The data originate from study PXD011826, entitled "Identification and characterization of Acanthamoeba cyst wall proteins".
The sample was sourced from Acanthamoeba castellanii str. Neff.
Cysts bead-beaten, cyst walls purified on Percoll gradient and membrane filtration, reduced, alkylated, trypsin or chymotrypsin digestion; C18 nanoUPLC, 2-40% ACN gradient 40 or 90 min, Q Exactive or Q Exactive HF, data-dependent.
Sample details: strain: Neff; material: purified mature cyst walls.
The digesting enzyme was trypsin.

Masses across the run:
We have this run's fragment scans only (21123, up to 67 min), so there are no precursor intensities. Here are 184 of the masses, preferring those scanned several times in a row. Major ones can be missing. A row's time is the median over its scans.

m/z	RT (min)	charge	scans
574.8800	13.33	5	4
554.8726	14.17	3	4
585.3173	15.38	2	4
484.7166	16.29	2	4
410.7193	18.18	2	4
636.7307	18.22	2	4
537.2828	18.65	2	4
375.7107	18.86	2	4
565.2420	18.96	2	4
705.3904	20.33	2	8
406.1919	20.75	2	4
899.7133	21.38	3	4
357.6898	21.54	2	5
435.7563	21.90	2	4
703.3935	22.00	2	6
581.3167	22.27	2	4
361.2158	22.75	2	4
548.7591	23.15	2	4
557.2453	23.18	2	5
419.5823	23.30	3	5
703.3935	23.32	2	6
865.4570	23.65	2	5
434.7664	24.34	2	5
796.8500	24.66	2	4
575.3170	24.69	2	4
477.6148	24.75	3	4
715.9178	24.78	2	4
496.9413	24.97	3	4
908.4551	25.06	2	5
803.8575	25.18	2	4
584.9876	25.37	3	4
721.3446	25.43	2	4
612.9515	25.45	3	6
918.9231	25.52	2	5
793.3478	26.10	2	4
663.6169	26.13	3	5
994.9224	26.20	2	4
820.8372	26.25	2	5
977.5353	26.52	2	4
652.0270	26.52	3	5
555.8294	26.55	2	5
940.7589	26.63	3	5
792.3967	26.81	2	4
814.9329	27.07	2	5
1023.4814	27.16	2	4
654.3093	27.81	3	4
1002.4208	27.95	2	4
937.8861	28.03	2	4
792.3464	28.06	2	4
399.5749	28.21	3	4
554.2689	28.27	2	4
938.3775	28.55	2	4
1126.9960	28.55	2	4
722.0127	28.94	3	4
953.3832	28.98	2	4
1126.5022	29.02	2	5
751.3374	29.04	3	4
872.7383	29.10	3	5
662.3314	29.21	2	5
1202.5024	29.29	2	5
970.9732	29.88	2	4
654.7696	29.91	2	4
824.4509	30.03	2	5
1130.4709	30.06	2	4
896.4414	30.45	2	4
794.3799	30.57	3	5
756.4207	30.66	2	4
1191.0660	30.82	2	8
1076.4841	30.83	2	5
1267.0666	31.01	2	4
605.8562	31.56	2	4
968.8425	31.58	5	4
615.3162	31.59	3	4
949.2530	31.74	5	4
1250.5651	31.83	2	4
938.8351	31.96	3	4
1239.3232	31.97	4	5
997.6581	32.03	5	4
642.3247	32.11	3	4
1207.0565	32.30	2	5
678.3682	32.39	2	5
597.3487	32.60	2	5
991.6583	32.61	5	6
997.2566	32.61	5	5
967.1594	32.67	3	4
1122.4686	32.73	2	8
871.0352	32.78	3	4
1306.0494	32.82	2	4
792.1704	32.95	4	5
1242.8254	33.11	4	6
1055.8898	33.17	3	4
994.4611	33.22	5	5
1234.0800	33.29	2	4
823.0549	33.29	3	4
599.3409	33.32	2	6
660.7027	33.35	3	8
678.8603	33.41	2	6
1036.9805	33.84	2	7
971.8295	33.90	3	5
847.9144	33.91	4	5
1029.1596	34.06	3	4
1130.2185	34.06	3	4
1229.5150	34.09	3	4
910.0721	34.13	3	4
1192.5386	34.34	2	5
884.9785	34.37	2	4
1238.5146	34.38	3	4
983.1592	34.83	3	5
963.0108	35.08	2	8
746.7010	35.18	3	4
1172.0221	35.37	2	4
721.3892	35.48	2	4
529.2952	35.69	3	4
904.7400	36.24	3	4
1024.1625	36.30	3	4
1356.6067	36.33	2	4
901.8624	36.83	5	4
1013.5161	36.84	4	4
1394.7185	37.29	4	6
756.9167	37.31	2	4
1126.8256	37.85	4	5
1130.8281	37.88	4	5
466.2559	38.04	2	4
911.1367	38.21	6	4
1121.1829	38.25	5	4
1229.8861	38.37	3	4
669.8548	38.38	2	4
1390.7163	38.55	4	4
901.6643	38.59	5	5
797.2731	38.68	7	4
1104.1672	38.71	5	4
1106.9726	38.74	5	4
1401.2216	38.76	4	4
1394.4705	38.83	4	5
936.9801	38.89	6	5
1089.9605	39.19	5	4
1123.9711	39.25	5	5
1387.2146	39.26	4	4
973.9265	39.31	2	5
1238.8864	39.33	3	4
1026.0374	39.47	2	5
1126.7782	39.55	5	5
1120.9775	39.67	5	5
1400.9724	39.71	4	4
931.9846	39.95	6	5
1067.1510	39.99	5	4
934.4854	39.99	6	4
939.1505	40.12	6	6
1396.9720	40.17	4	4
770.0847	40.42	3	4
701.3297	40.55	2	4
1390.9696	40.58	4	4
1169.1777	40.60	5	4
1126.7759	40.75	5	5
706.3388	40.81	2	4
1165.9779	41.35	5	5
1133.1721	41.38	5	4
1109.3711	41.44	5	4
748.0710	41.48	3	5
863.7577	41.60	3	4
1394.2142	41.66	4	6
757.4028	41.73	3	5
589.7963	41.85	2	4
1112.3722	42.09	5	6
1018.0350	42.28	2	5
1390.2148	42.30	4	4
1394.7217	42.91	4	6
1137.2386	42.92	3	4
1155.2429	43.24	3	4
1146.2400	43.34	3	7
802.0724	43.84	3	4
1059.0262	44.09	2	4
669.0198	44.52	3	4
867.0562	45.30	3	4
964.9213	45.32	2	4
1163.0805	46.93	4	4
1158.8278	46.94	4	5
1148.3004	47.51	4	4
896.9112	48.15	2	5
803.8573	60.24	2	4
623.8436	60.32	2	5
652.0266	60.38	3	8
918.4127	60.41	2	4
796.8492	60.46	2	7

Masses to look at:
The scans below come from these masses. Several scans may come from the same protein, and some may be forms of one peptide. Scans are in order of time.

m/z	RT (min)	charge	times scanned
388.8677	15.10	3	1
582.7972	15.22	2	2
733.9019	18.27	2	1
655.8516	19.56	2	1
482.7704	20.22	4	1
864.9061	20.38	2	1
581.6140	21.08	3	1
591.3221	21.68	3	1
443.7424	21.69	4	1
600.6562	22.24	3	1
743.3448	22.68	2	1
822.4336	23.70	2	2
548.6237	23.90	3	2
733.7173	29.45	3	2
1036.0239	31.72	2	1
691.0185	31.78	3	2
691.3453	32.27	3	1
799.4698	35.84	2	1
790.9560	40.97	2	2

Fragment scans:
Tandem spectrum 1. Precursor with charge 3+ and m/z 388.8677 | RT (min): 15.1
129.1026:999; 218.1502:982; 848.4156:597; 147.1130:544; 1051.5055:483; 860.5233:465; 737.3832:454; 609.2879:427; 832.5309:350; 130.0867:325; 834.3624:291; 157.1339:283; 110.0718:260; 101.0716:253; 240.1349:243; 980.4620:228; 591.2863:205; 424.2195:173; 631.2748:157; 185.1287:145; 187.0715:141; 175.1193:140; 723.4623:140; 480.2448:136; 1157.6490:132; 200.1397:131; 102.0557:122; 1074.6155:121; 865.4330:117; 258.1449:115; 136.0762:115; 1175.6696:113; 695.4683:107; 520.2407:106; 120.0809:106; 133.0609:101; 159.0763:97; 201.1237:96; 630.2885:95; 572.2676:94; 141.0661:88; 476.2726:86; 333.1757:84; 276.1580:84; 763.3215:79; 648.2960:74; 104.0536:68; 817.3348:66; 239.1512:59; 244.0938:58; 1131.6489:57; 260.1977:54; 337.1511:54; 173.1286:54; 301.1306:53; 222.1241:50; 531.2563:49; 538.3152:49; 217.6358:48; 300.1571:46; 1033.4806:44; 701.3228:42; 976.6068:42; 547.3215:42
Ions assigned:
129.10,y1-18
218.15,y2
848.42,y7-17
147.11,y1
1051.51,y9
737.38,y6
609.29,y5
130.09,y1-17
157.13,a2
101.07,immonium Q
240.13,int KE-18
980.46,y8
424.22,y7-18(2+)
185.13,b2
187.07,int AD
480.24,y4
200.14,y2-18
102.06,immonium E
865.43,y7
258.14,int KE
520.24,int KEFD
120.08,immonium F
159.08,int AD-28
201.12,y2-17
333.18,y3
244.09,int DQ
300.16,b3
Putative peptide: IADQKEFDAK (confidence 0.99)
From: Large ribosomal subunit protein eL6 (ACA1_369520, L8GY75)

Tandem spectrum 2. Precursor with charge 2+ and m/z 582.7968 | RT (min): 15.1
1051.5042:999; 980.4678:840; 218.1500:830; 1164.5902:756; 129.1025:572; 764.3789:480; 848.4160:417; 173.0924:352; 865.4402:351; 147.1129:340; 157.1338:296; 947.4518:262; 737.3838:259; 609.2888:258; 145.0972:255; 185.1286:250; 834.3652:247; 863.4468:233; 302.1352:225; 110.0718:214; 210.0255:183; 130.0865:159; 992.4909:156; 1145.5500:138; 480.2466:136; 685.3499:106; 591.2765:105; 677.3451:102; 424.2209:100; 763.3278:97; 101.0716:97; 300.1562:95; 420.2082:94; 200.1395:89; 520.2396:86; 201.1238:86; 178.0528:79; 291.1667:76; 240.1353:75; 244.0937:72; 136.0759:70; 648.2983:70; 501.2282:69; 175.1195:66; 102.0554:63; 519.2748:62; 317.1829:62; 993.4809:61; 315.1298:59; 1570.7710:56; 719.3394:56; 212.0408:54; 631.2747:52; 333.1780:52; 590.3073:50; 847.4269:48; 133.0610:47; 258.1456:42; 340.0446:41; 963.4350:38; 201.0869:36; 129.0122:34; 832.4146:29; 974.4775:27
The same neutral mass as scan 1, at another charge and at about the same time. Recurring here: that scan's y2, y3, y4, y5, y6, y7, y8 and y9.
Ions assigned:
1051.50,y9
980.47,y8
218.15,y2
1164.59,precursor
129.10,y1-18
848.42,y7-17
865.44,y7
147.11,y1
157.13,a2
947.45,b8
737.38,y6
609.29,y5
185.13,b2
130.09,y1-17
480.25,y4
685.35,b6
591.28,y5-18
424.22,y7-18(2+)
101.07,immonium Q
300.16,b3
200.14,y2-18
520.24,int KEFD
201.12,y2-17
240.14,int KE-18
244.09,int DQ
501.23,b9-17(2+)
102.06,immonium E
315.13,int ADQ
333.18,y3
847.43,y7-18
258.15,int KE
963.44,y8-17
832.41,b7
Putative peptide: IADQKEFDAK (confidence 0.99)
From: Large ribosomal subunit protein eL6 (ACA1_369520, L8GY75)

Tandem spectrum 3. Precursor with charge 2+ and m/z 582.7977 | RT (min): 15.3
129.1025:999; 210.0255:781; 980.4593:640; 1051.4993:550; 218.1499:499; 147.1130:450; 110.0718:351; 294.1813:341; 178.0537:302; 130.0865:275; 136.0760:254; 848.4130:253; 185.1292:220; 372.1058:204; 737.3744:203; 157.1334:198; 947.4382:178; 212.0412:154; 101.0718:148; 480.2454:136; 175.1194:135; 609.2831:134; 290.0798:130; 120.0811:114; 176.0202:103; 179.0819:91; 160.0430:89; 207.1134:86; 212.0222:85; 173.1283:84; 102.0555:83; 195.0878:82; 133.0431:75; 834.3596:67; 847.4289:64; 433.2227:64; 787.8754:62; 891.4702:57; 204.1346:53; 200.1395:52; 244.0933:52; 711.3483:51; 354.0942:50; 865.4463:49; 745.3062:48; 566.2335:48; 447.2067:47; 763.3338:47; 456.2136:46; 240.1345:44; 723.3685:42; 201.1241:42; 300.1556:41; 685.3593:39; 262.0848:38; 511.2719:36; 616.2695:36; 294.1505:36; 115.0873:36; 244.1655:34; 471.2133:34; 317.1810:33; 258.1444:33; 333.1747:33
The same neutral mass as scan 1, in a different charge state and at about the same time. Shared peaks include scan 1's y2, y3, y4, y5, y6, y7, y8 and y9.
Ions assigned:
129.10,y1-18
980.46,y8
1051.50,y9
218.15,y2
147.11,y1
130.09,y1-17
848.41,y7-17
185.13,b2
737.37,y6
157.13,a2
947.44,b8
101.07,immonium Q
480.25,y4
609.28,y5
120.08,immonium F
102.06,immonium E
847.43,y7-18
433.22,y7(2+)
200.14,y2-18
244.09,int DQ
865.45,y7
240.13,int KE-18
201.12,y2-17
300.16,b3
685.36,b6
258.14,int KE
333.17,y3
Putative peptide: IADQKEFDAK (confidence 0.99)
From: Large ribosomal subunit protein eL6 (ACA1_369520, L8GY75)

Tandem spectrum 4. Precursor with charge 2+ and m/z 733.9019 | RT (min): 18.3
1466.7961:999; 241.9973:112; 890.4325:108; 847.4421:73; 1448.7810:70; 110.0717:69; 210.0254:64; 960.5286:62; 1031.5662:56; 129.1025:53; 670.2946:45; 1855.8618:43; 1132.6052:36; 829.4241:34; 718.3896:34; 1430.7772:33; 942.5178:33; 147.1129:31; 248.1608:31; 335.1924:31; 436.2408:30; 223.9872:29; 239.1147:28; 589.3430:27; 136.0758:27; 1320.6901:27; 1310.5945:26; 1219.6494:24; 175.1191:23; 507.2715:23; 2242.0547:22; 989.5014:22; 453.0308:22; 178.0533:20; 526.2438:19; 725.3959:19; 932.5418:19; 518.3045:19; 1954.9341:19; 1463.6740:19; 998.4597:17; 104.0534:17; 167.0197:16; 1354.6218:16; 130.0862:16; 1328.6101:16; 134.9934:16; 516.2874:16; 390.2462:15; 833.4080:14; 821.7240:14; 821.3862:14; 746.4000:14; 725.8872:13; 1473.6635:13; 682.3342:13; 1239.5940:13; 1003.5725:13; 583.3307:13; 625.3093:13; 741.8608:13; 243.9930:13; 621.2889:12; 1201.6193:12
Ions assigned:
1466.80,precursor
847.44,b7
960.53,b8
1031.57,b9
129.10,y1-18
1132.61,b10
829.42,b7-18
942.52,b8-18
147.11,y1
248.16,y2
335.19,y3
436.24,y4
136.08,immonium Y
1320.69,b12
1219.65,b11
507.27,y5
725.40,precursor-17(2+)
130.09,y1-17
516.29,b9(2+)
746.40,b6
1003.57,a9
583.33,b5
Putative peptide: RINQAYTIATSTK (confidence 0.99)
From: Large ribosomal subunit protein eL6 (ACA1_369520, L8GY75)

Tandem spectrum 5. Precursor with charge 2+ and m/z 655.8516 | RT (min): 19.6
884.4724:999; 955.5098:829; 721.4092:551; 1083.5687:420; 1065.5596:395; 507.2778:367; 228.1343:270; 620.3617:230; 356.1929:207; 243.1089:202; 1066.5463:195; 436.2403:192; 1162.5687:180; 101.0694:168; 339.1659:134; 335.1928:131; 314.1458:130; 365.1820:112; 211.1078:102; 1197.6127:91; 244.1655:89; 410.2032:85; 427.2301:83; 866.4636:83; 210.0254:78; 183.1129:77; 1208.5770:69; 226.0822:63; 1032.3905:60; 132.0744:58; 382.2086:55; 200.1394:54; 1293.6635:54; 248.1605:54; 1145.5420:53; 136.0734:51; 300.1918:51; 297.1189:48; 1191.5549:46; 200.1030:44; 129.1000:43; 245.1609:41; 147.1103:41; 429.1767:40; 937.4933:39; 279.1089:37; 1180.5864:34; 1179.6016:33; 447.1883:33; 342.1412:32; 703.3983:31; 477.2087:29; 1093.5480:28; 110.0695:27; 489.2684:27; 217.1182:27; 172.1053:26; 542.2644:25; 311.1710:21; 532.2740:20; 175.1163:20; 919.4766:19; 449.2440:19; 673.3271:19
Compared with scan 4, this peptide measures about 156.10 Da lighter. Recurring here: scan 4's y1, y2, y3, y4 and y5. Moved by the same mass: that scan's b5 to 427.23 (b4 here).
Ions assigned:
884.47,y8
955.51,y9
721.41,y7
1083.57,y10
1065.56,y10-18
507.28,y5
228.13,b2
620.36,y6
356.19,b3
243.11,int NQ
1066.55,y10-17
436.24,y4
101.07,immonium Q
339.17,b3-17
335.19,y3
314.15,int NQA
211.11,b2-17
1197.61,y11
410.20,b4-17
427.23,b4
866.46,y8-18
200.14,a2
248.16,y2
136.07,immonium Y
200.10,int QA
147.11,y1
937.49,y9-18
1180.59,y11-17
1179.60,y11-18
703.40,y7-18
477.21,int NQAY
489.27,y5-18
673.33,b6-18
Putative peptide: INQAYTIATSTK (confidence 0.99)
From: Large ribosomal subunit protein eL6 (ACA1_369520, L8GY75)

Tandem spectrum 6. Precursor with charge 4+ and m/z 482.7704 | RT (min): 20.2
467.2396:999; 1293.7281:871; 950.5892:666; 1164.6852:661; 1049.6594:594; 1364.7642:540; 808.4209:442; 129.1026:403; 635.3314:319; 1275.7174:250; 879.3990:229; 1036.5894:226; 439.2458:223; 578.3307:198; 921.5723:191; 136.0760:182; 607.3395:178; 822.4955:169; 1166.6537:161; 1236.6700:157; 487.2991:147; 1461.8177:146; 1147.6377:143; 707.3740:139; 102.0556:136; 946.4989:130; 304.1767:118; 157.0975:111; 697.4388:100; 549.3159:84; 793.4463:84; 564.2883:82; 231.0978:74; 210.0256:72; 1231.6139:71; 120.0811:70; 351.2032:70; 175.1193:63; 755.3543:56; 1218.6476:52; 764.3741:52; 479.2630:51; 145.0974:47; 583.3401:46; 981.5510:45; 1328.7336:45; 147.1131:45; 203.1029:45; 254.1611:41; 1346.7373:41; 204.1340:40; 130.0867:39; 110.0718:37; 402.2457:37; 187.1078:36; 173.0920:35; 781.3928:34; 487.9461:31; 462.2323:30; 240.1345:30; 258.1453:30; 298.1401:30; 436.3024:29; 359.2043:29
Ions assigned:
467.24,b3
1293.73,y11
950.59,y8
1164.69,y10
1049.66,y9
1364.76,y12
129.10,y1-18
635.33,b5
1275.72,y11-18
879.40,b7
439.25,a3
136.08,immonium Y
607.34,a5
487.30,y4
1461.82,y13
102.06,immonium E
304.18,b2
697.44,y6
564.29,b4
1231.61,b10
120.08,immonium F
764.37,b6
147.11,y1
254.16,int PR
130.09,y1-17
487.95,y13(3+)
298.14,int PAE
Putative peptide: RFYPAEDVPRPIPSRK (confidence 0.99)
From: Large ribosomal subunit protein eL6 (ACA1_369520, L8GY75)

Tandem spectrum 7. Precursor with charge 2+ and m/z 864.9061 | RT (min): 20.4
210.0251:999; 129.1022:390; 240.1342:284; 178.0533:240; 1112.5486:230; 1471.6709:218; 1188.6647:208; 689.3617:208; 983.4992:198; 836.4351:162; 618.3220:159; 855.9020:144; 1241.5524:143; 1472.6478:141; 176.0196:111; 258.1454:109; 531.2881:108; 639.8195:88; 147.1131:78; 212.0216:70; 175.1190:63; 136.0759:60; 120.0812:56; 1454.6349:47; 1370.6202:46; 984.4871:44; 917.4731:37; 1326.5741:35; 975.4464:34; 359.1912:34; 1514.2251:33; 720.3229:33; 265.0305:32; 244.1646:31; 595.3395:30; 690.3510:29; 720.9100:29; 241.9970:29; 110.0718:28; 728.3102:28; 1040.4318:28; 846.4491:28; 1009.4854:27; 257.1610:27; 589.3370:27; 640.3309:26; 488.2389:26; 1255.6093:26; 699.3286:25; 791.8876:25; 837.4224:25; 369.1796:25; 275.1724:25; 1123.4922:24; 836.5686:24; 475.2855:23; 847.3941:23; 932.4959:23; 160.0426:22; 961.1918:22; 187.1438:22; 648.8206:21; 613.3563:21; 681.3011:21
Ions assigned:
129.10,y1-18
240.13,b2-18
1471.67,y13
855.90,precursor-18(2+)
258.15,b2
531.29,y5
147.11,y1
120.08,immonium F
1454.63,b13
1370.62,y12
1326.57,b12
359.19,b3
257.16,y2-18
488.24,b4
791.89,y14-17(2+)
275.17,y2
Putative peptide: EKTEDEFFATGAQQK (confidence 0.99)
From: Large ribosomal subunit protein eL6 (ACA1_369520, L8GY75)

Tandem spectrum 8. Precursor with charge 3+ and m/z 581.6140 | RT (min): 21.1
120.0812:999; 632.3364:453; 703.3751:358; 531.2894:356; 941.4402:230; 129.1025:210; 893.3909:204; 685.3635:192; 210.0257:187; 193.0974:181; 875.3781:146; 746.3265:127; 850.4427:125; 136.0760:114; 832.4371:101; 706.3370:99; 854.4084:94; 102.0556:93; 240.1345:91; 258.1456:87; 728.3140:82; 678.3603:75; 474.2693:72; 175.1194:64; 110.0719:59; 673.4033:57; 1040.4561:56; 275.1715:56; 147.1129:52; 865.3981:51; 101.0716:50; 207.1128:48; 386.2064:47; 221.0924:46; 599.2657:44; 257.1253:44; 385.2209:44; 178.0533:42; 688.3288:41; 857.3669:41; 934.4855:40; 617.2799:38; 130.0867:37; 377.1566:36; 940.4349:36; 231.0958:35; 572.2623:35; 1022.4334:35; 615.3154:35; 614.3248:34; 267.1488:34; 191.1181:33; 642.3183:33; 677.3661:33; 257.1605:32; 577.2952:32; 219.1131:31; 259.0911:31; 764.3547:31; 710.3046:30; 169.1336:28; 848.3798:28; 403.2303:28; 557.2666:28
Ions assigned:
120.08,immonium F
632.34,y6
703.38,y7
531.29,y5
129.10,y1-18
893.39,b7
685.36,y7-18
875.38,b7-18
746.33,b6
850.44,y8
832.44,y8-18
102.06,a1
240.13,b2-18
258.15,b2
728.31,b6-18
474.27,y4
1040.46,b8
275.17,y2
147.11,y1
865.40,a7
101.07,immonium Q
386.21,y3-17
599.27,b5-18
257.13,int QQ
385.22,y3-18
617.28,b5
130.09,y1-17
231.10,int TE
615.32,y6-17
614.32,y6-18
191.12,int FA-28
257.16,y2-18
219.11,int FA
259.09,int ED(+14.02)
403.23,y3
Putative peptide: EKTED(+14.02)EFFATGAQQK (confidence 0.45) or EKTE(+14.02)DEFFATGAQQK (confidence 0.35)
The doubt is over which residue is modified.
From: Large ribosomal subunit protein eL6 (ACA1_369520, L8GY75), if the peptide is right

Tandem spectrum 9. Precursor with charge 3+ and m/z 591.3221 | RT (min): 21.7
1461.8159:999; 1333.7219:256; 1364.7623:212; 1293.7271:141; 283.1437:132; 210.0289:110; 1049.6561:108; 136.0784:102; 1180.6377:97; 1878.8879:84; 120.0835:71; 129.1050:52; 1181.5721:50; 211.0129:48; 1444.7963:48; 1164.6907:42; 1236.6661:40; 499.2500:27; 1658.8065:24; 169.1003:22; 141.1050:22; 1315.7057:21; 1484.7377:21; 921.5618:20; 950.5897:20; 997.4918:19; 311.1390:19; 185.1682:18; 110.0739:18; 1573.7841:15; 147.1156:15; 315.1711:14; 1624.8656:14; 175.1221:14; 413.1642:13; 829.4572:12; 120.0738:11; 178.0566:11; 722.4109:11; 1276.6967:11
Relative to scan 6, the neutral mass is about 156.11 Da lighter. Shared peaks include scan 6's y8, y9, y10, y11, y12 and y13. Moved by the same mass: scan 6's b3 to 311.14 (b2 here).
Ions assigned:
1461.82,y13
1364.76,y12
1293.73,y11
283.14,a2
1049.66,y9
1444.80,y13-17
1164.69,y10
950.59,y8
311.14,b2
413.16,int PAED
722.41,y13-18(2+)
1276.70,y11-17
Putative peptide: FYPAEDVPRPIPSRK (confidence 0.99)
From: Large ribosomal subunit protein eL6 (ACA1_369520, L8GY75)

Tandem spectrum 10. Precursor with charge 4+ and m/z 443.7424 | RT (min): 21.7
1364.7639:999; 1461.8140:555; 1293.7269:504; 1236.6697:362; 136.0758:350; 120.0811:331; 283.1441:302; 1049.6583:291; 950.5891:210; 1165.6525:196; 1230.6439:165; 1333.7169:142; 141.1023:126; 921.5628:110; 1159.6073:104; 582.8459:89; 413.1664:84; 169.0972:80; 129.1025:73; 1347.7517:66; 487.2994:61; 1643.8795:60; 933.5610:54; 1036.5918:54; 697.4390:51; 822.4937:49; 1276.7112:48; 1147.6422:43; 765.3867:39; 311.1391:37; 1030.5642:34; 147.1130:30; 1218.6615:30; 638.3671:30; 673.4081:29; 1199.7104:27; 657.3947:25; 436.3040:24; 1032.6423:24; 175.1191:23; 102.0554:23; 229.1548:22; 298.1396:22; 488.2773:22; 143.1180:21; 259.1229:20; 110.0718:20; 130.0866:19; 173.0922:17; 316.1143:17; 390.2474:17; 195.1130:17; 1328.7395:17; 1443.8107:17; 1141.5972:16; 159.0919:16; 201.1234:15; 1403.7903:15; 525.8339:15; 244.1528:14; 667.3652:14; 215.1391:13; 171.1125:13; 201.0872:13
The same neutral mass as scan 9, in a different charge state and at about the same time. Shared peaks include that scan's b2, y8, y9, y11, y12 and y13.
Ions assigned:
1364.76,y12
1461.81,y13
1293.73,y11
136.08,immonium Y
120.08,immonium F
283.14,a2
1049.66,y9
950.59,y8
141.10,int PA-28
582.85,y10(2+)
413.17,int PAED
169.10,int PA
129.10,y1-18
487.30,y4
933.56,y8-17
697.44,y6
1276.71,y11-17
311.14,b2
147.11,y1
638.37,y11-18(2+)
102.06,immonium E
298.14,int PAE
130.09,y1-17
173.09,int AE-28
316.11,int AED
390.25,y3
1443.81,y13-18
244.15,y4(2+)
201.09,int AE
Putative peptide: FYPAEDVPRPIPSRK (confidence 0.99)
From: Large ribosomal subunit protein eL6 (ACA1_369520, L8GY75)

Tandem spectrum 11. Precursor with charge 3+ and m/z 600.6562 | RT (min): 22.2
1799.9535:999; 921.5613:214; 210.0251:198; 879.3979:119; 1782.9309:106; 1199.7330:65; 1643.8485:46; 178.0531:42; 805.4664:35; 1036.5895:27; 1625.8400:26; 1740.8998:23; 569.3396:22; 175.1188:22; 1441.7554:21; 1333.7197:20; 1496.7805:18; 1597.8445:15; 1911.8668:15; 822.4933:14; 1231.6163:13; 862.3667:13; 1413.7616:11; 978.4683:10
Against scan 6, this peptide measures about 128.11 Da lighter. Recurring here: scan 6's b7 and b10. Shifted by that mass: scan 6's y6 to 569.34 (y5 here), y8 to 822.49 (y7 here), y9 to 921.56 (y8 here), y10 to 1036.59 (y9 here), y13 to 1333.72 (y12 here).
Ions assigned:
1799.95,precursor
921.56,y8
879.40,b7
1643.85,y14
805.47,y7-17
1036.59,y9
1625.84,b14
569.34,y5
175.12,y1
1441.76,b12
1333.72,y12
1496.78,y13
1597.84,a14
822.49,y7
1231.62,b10
862.37,b7-17
1413.76,a12
978.47,b8
Putative peptide: RFYPAEDVPRPIPSR (confidence 0.99)
From: Large ribosomal subunit protein eL6 (ACA1_369520, L8GY75)

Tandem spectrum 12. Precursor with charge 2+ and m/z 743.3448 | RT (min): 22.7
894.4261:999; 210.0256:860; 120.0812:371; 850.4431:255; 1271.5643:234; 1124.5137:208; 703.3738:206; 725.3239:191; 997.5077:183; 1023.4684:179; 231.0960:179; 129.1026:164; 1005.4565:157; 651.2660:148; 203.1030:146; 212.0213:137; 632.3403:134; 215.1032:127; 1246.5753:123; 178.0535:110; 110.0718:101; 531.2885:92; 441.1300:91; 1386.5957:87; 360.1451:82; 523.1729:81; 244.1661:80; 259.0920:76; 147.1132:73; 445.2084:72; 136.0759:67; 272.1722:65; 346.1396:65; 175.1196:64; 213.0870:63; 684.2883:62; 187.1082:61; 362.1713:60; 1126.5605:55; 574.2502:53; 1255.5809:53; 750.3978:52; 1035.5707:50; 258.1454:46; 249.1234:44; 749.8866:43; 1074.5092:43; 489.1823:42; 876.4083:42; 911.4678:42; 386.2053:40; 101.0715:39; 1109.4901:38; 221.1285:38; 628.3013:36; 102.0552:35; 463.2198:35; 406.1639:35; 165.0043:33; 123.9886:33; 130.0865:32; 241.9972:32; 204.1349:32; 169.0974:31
Ions assigned: no assignments
Putative peptide: unknown

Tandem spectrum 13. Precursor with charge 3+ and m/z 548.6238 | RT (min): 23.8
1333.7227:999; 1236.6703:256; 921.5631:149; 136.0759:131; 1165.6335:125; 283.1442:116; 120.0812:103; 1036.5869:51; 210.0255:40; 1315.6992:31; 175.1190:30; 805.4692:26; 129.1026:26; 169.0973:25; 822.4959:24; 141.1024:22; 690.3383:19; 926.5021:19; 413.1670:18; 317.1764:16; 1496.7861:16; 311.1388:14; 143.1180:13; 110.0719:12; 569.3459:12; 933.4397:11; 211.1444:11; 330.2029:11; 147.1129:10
Relative to scan 10, this peptide measures about 128.09 Da lighter. The peaks in common include that scan's b2. Moved by the same mass: scan 10's y6 to 569.35 (y5 here), y8 to 822.50 (y7 here), y9 to 921.56 (y8 here), y11 to 1165.63 (y10 here), y12 to 1236.67 (y11 here).
Ions assigned:
1333.72,y12
1236.67,y11
921.56,y8
136.08,immonium Y
1165.63,y10
283.14,a2
120.08,immonium F
1036.59,y9
175.12,y1
805.47,y7-17
169.10,int PA
822.50,y7
141.10,int PA-28
413.17,int PAED
1496.79,y13
311.14,b2
569.35,y5
211.14,int PI
Putative peptide: FYPAEDVPRPIPSR (confidence 0.99)
From: Large ribosomal subunit protein eL6 (ACA1_369520, L8GY75)

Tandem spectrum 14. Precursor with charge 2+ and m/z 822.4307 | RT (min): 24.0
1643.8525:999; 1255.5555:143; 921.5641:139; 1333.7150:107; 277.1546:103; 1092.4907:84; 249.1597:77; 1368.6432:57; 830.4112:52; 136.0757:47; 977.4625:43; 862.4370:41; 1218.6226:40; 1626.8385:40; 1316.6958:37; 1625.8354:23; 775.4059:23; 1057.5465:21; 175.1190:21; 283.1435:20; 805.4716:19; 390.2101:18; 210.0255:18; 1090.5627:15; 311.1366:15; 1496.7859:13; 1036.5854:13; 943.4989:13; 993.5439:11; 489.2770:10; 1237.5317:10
The same neutral mass as scan 13, in a different charge state and at about the same time. Shared peaks include that scan's b2, y1, y8, y9, y12 and y13.
Ions assigned:
1643.85,precursor
921.56,y8
1333.72,y12
136.08,immonium Y
1316.70,y12-17
175.12,y1
283.14,a2
805.47,y7-17
311.14,b2
1496.79,y13
1036.59,y9
Putative peptide: FYPAEDVPRPIPSR (confidence 0.90)
From: Large ribosomal subunit protein eL6 (ACA1_369520, L8GY75)

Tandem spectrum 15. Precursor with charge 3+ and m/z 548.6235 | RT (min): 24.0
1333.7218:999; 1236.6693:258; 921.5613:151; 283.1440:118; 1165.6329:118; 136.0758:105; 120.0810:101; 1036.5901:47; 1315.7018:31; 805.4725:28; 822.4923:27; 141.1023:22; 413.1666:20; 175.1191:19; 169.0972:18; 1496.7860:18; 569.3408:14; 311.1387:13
Same precursor as scan 13 and at about the same time. The peaks in common include scan 13's y5, y7, y8, y9, y10, y11, y12 and y13.
Ions assigned:
1333.72,y12
1236.67,y11
921.56,y8
283.14,a2
1165.63,y10
136.08,immonium Y
120.08,immonium F
1036.59,y9
1315.70,y12-18
805.47,y7-17
822.49,y7
141.10,int PA-28
413.17,int PAED
175.12,y1
169.10,int PA
1496.79,y13
569.34,y5
311.14,b2
Putative peptide: FYPAEDVPRPIPSR (confidence 0.99)
From: Large ribosomal subunit protein eL6 (ACA1_369520, L8GY75)

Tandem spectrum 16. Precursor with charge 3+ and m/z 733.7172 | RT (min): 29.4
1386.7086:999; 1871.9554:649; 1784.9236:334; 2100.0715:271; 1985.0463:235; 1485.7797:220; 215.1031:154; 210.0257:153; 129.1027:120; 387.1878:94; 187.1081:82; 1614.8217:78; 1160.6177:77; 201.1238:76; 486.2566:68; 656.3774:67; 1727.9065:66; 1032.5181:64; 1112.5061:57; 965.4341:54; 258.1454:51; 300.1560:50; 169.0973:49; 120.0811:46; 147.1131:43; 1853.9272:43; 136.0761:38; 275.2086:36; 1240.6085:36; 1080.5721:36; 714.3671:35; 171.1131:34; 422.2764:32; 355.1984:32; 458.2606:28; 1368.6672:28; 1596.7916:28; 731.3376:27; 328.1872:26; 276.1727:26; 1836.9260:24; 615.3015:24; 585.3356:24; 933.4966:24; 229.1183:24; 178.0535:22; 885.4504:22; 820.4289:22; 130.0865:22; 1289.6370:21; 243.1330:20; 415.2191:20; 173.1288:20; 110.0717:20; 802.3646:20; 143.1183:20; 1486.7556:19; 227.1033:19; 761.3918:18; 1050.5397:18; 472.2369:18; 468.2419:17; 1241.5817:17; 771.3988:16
Ions assigned:
1386.71,y11
1871.96,y16
1784.92,y15
2100.07,y18
1985.05,y17
1485.78,y12
215.10,b2
129.10,y1-18
387.19,int SGLE
187.11,a2
1160.62,y9
201.12,int IS
656.38,y5
1727.91,y14
1032.52,y8
258.15,int EK
300.16,int GLE
120.08,immonium F
147.11,y1
136.08,immonium Y
275.21,y2
714.37,b7
171.11,int GL
422.28,y3
355.20,int PEK
1596.79,b15-18
731.34,int PEKFND
328.19,b3
276.17,int KF
229.12,int DI
885.45,y7
130.09,y1-17
243.13,int LE
415.22,b4
173.13,int IS-28
143.12,int GL-28
227.10,int PE
1050.54,y18(2+)
472.24,b5
771.40,y6
Putative peptide: VDISGLEVPEKFNDAYFKK (confidence 0.99)
From: Large ribosomal subunit protein eL6 (ACA1_369520, L8GY75)

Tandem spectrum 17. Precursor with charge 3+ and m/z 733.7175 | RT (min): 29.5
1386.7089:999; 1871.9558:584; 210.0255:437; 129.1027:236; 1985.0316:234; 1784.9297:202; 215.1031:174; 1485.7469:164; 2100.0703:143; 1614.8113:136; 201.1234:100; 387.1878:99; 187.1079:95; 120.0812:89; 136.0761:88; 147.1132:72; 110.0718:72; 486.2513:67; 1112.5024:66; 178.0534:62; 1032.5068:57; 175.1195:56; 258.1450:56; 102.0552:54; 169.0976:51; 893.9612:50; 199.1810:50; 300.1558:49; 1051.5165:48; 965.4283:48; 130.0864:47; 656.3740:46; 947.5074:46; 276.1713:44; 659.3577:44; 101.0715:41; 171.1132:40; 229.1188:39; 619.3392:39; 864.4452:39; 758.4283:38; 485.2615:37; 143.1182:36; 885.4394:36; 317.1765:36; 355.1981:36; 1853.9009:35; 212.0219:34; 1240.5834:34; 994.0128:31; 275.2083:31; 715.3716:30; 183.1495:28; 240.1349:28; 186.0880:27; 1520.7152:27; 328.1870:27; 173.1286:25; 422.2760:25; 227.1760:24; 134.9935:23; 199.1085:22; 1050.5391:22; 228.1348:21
The same precursor as scan 16 and at about the same time. Recurring here: that scan's y7, y8, y11, y15, y16, y17, y18 and y18(2+).
Ions assigned:
1386.71,y11
1871.96,y16
129.10,y1-18
1985.03,y17
1784.93,y15
215.10,b2
2100.07,y18
1614.81,b15
201.12,int IS
387.19,int SGLE
187.11,a2
120.08,immonium F
136.08,immonium Y
147.11,y1
1032.51,y8
258.15,int EK
102.06,immonium E
300.16,int GLE
130.09,y1-17
656.37,y5
276.17,int KF
171.11,int GL
229.12,int DI
864.45,y14(2+)
143.12,int GL-28
885.44,y7
355.20,int PEK
275.21,y2
240.13,int EK-18
328.19,b3
173.13,int IS-28
422.28,y3
1050.54,y18(2+)
Putative peptide: VDISGLEVPEKFNDAYFKK (confidence 0.99)
From: Large ribosomal subunit protein eL6 (ACA1_369520, L8GY75)

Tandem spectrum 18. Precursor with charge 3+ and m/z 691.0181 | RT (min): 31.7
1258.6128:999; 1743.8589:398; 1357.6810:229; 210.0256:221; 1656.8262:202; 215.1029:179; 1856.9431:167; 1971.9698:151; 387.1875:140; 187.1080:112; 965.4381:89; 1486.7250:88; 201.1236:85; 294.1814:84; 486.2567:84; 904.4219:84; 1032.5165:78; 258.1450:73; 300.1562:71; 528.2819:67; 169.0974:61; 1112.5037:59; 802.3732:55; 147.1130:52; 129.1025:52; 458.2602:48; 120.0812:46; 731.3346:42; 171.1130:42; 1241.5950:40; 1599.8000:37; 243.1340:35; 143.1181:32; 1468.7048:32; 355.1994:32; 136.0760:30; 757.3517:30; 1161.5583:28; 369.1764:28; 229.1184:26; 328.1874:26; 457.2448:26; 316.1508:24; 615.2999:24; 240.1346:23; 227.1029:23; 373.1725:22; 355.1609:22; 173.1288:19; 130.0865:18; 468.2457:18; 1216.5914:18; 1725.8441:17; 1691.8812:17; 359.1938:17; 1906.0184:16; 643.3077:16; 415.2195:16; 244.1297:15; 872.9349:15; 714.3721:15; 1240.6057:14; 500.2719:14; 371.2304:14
Relative to scan 16, the neutral mass is about 128.10 Da lighter. Recurring here: scan 16's b2, b3, b4, b7 and y1. Moved by the same mass: scan 16's y3 to 294.18 (y2 here), y5 to 528.28 (y4 here), y6 to 643.31 (y5 here), y7 to 757.35 (y6 here), y8 to 904.42 (y7 here).
Ions assigned:
1258.61,y10
1743.86,y15
1357.68,y11
1656.83,y14
215.10,b2
1856.94,y16
1971.97,y17
387.19,int SGLE
187.11,a2
1486.73,y12
201.12,int IS
294.18,y2
904.42,y7
1032.52,y8
258.15,int EK
300.16,int GLE
528.28,y4
147.11,y1
129.10,y1-18
120.08,immonium F
731.33,int PEKFND
171.11,int GL
1241.60,y10-17
1599.80,y13
243.13,int LE
143.12,int GL-28
1468.70,y12-18
355.20,int PEK
136.08,immonium Y
757.35,y6
1161.56,y9
229.12,int DI
328.19,b3
457.24,y3
316.15,int DIS
240.13,int EK-18
227.10,int PE
373.17,int DISG
173.13,int IS-28
130.09,y1-17
1725.84,y15-18
643.31,y5
415.22,b4
714.37,b7
1240.61,y10-18
371.23,int ISGL
Putative peptide: VDISGLEVPEKFNDAYFK (confidence 0.99)
From: Large ribosomal subunit protein eL6 (ACA1_369520, L8GY75)

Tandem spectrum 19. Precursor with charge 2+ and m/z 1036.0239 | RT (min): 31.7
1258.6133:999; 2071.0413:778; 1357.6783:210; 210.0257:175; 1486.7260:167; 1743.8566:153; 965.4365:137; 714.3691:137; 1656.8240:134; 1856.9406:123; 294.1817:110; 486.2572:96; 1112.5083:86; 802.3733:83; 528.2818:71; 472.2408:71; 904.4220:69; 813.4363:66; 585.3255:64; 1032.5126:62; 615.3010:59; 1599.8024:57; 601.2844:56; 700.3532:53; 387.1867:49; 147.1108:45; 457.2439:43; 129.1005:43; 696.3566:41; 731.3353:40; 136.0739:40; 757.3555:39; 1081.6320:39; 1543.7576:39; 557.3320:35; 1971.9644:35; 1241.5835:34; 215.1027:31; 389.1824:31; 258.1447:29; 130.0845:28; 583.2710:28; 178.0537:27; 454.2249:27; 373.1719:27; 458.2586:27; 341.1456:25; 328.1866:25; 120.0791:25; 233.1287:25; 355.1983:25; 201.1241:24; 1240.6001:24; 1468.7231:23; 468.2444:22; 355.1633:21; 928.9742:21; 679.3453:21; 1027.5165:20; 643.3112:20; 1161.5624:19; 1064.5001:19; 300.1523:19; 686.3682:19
Same neutral mass as scan 18, in a different charge state and at about the same time. Shared peaks include that scan's y10, y11, y12, y13, y14, y15, y16 and y17.
Ions assigned:
1258.61,y10
2071.04,precursor
1357.68,y11
1486.73,y12
1743.86,y15
714.37,b7
1656.82,y14
1856.94,y16
294.18,y2
528.28,y4
472.24,b5
904.42,y7
813.44,b8
585.33,b6
1032.51,y8
1599.80,y13
387.19,int SGLE
147.11,y1
457.24,y3
696.36,b7-18
731.34,int PEKFND
136.07,immonium Y
757.36,y6
1543.76,b14
557.33,a6
1971.96,y17
1241.58,y10-17
215.10,b2
258.14,int EK
130.08,y1-17
454.22,b5-18
373.17,int DISG
328.19,b3
120.08,immonium F
355.20,int PEK
201.12,int IS
1240.60,y10-18
1468.72,y12-18
928.97,y16(2+)
679.35,y11(2+)
1027.52,precursor-17(2+)
643.31,y5
1161.56,y9
686.37,a7
Putative peptide: VDISGLEVPEKFNDAYFK (confidence 0.99)
From: Large ribosomal subunit protein eL6 (ACA1_369520, L8GY75)

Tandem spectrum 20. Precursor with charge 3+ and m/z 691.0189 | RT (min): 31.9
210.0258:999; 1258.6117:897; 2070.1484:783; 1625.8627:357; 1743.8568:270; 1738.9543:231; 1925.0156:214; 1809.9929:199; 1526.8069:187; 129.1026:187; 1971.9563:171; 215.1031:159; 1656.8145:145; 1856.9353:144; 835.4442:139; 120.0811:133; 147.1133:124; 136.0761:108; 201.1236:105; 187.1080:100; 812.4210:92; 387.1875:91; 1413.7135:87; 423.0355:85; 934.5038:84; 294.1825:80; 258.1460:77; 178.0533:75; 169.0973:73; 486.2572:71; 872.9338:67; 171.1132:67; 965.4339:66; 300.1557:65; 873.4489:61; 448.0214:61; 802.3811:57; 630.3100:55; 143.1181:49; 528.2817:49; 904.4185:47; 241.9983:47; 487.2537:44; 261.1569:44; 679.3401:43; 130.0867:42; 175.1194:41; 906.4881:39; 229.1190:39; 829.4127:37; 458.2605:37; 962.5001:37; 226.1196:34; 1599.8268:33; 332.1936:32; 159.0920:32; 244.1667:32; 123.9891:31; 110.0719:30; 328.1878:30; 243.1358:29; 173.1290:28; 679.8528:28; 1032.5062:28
Same neutral mass as scan 19, at another charge and at about the same time. Recurring here: scan 19's y8, y10, y11(2+), y13, y14, y15, y16 and y17.
Ions assigned:
1258.61,y10
1743.86,y15
129.10,y1-18
1971.96,y17
215.10,b2
1656.81,y14
1856.94,y16
120.08,immonium F
147.11,y1
136.08,immonium Y
187.11,a2
387.19,int SGLE
294.18,y2
258.15,int ISG
300.16,int GLE
528.28,y4
904.42,y7
679.34,y11(2+)
130.09,y1-17
1599.83,y13
328.19,b3
1032.51,y8
Putative peptide: VDISGLEVPEKFNDAYFK (confidence 0.99)
From: Large ribosomal subunit protein eL6 (ACA1_369520, L8GY75)

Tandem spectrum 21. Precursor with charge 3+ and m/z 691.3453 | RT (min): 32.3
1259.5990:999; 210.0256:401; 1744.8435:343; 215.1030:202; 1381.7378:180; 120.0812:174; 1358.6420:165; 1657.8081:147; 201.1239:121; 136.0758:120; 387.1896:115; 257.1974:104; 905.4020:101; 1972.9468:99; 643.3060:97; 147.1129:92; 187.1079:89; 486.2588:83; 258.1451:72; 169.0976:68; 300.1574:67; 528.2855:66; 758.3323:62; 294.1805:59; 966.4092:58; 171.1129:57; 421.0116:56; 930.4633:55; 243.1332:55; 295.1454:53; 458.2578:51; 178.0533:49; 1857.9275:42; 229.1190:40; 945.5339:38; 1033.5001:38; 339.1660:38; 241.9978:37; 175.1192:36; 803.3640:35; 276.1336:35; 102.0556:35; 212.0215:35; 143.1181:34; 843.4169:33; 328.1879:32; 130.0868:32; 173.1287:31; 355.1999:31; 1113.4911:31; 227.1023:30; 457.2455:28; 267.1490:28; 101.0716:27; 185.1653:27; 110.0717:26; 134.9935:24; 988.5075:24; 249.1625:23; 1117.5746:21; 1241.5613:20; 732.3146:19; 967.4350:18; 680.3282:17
Relative to scan 20, this peptide measures about 0.98 Da heavier. Recurring here: scan 20's b2, b3, y1, y2 and y4. Moved by the same mass: scan 20's y7 to 905.40, y8 to 1033.50, y10 to 1259.60, y14 to 1657.81, y15 to 1744.84.
Ions assigned:
1259.60,y10
1744.84,y15
215.10,b2
120.08,immonium F
1358.64,y11
1657.81,y14
201.12,int IS
136.08,immonium Y
387.19,int SGLE
905.40,y7
1972.95,y17
643.31,y5
147.11,y1
187.11,a2
258.15,int EK
300.16,int GLE
528.29,y4
758.33,y6
294.18,y2
171.11,int GL
243.13,int LE
1857.93,y16
229.12,int DI
1033.50,y8
102.06,immonium E
143.12,int GL-28
328.19,b3
130.09,y1-17
173.13,int IS-28
355.20,int PEK
227.10,int PE
457.25,y3
Putative peptide: VDISGLEVPEKFN(+0.98)DAYFK (confidence 0.99)
From: Large ribosomal subunit protein eL6 (ACA1_369520, L8GY75)

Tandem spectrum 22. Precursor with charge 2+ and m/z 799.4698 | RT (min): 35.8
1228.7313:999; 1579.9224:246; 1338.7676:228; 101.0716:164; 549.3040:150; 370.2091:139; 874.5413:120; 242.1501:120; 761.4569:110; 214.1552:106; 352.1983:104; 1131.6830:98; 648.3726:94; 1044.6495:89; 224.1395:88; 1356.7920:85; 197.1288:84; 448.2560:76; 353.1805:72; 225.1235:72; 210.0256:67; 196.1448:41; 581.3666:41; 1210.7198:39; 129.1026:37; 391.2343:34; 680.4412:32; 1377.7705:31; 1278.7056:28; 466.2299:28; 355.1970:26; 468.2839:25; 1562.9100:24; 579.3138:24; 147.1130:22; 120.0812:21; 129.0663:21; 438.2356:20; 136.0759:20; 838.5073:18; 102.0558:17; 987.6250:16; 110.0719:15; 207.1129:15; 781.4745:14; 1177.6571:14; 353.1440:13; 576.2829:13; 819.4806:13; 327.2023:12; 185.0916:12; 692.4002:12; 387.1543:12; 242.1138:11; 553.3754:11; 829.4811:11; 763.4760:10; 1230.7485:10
Ions assigned:
1228.73,y12
101.07,a1
549.30,y5
370.21,b3
874.54,y8
242.15,b2
761.46,y7
214.16,a2
352.20,b3-18
1131.68,y11
648.37,y6
1044.65,y10
224.14,b2-18
1356.79,y13
448.26,y4
353.18,b3-17
225.12,b2-17
581.37,int PSGLLL
1210.72,y12-18
129.10,y1-18
391.23,y3
355.20,int PSGL
468.28,int PSGLL
147.11,y1
120.08,immonium F
987.63,y9
819.48,b8-18
185.09,int PS
242.11,int PSG
Putative peptide: QLQPSGLLLVTGPFK (confidence 0.99)
From: Large ribosomal subunit protein eL6 (ACA1_369520, L8GY75)

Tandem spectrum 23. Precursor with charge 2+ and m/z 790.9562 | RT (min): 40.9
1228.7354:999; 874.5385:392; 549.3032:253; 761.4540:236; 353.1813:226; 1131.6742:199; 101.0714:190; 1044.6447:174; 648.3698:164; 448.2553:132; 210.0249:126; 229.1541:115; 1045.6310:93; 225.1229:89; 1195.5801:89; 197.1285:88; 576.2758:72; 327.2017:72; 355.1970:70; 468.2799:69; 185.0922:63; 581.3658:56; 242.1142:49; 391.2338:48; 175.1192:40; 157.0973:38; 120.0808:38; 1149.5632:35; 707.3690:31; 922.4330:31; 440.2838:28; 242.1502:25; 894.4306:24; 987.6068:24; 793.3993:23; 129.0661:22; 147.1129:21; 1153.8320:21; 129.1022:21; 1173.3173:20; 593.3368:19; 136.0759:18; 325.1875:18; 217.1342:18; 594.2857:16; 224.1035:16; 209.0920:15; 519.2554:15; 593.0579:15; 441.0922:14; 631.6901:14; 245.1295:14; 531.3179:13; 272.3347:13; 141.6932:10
Compared with scan 22, the neutral mass is about 17.03 Da lighter. Shared peaks include scan 22's y4, y5, y6, y7, y8, y10, y11 and y12. Moved by the same mass: that scan's b2 to 225.12, b3 to 353.18.
Ions assigned:
1228.74,y12
874.54,y8
549.30,y5
761.45,y7
353.18,b3
1131.67,y11
101.07,immonium Q
1044.64,y10
648.37,y6
448.26,y4
225.12,b2
197.13,a2
576.28,b6-18
355.20,int PSGL
468.28,int PSGLL
185.09,int PS
581.37,int PSGLLL
242.11,int PSG
391.23,y3
157.10,int PS-28
120.08,immonium F
707.37,b7
242.15,int LQ
147.11,y1
129.10,y1-18
325.19,a3
217.13,int PF-28
594.29,b6
224.10,int PSG-18
519.26,b5-18
245.13,int PF
Putative peptide: (-17.03)-QLQPSGLLLVTGPFK (confidence 0.99)
From: Large ribosomal subunit protein eL6 (ACA1_369520, L8GY75)

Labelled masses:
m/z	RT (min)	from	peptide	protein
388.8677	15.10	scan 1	IADQKEFDAK	Large ribosomal subunit protein eL6 (L8GY75)
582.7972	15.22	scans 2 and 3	IADQKEFDAK	Large ribosomal subunit protein eL6 (L8GY75)
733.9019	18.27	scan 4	RINQAYTIATSTK	Large ribosomal subunit protein eL6 (L8GY75)
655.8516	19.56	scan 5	INQAYTIATSTK	Large ribosomal subunit protein eL6 (L8GY75)
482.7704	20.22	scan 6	RFYPAEDVPRPIPSRK	Large ribosomal subunit protein eL6 (L8GY75)
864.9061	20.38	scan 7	EKTEDEFFATGAQQK	Large ribosomal subunit protein eL6 (L8GY75)
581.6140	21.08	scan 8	EKTED(+14.02)EFFATGAQQK (only a guess)	Large ribosomal subunit protein eL6 (L8GY75), if the peptide is right
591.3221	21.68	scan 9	FYPAEDVPRPIPSRK	Large ribosomal subunit protein eL6 (L8GY75)
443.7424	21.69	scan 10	FYPAEDVPRPIPSRK	Large ribosomal subunit protein eL6 (L8GY75)
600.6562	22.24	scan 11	RFYPAEDVPRPIPSR	Large ribosomal subunit protein eL6 (L8GY75)
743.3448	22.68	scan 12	unknown	-
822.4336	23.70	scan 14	FYPAEDVPRPIPSR	Large ribosomal subunit protein eL6 (L8GY75)
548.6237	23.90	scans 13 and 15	FYPAEDVPRPIPSR	Large ribosomal subunit protein eL6 (L8GY75)
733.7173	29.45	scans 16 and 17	VDISGLEVPEKFNDAYFKK	Large ribosomal subunit protein eL6 (L8GY75)
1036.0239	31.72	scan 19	VDISGLEVPEKFNDAYFK	Large ribosomal subunit protein eL6 (L8GY75)
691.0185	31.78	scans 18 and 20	VDISGLEVPEKFNDAYFK	Large ribosomal subunit protein eL6 (L8GY75)
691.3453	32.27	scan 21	VDISGLEVPEKFN(+0.98)DAYFK	Large ribosomal subunit protein eL6 (L8GY75)
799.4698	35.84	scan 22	QLQPSGLLLVTGPFK	Large ribosomal subunit protein eL6 (L8GY75)
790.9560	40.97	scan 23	(-17.03)-QLQPSGLLLVTGPFK	Large ribosomal subunit protein eL6 (L8GY75)

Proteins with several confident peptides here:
- Scans 1, 2, 3, 4, 5, 6, 7, 9, 10, 11, 13, 14, 15, 16, 17, 18, 19, 20, 21, 22 and 23: 11 peptides of Large ribosomal subunit protein eL6 (ACA1_369520, L8GY75). These scans cover residues 72-87, 122-136, 144-175, 182-196 and 204-213 of its 245 residues. Scan 8 may belong here too.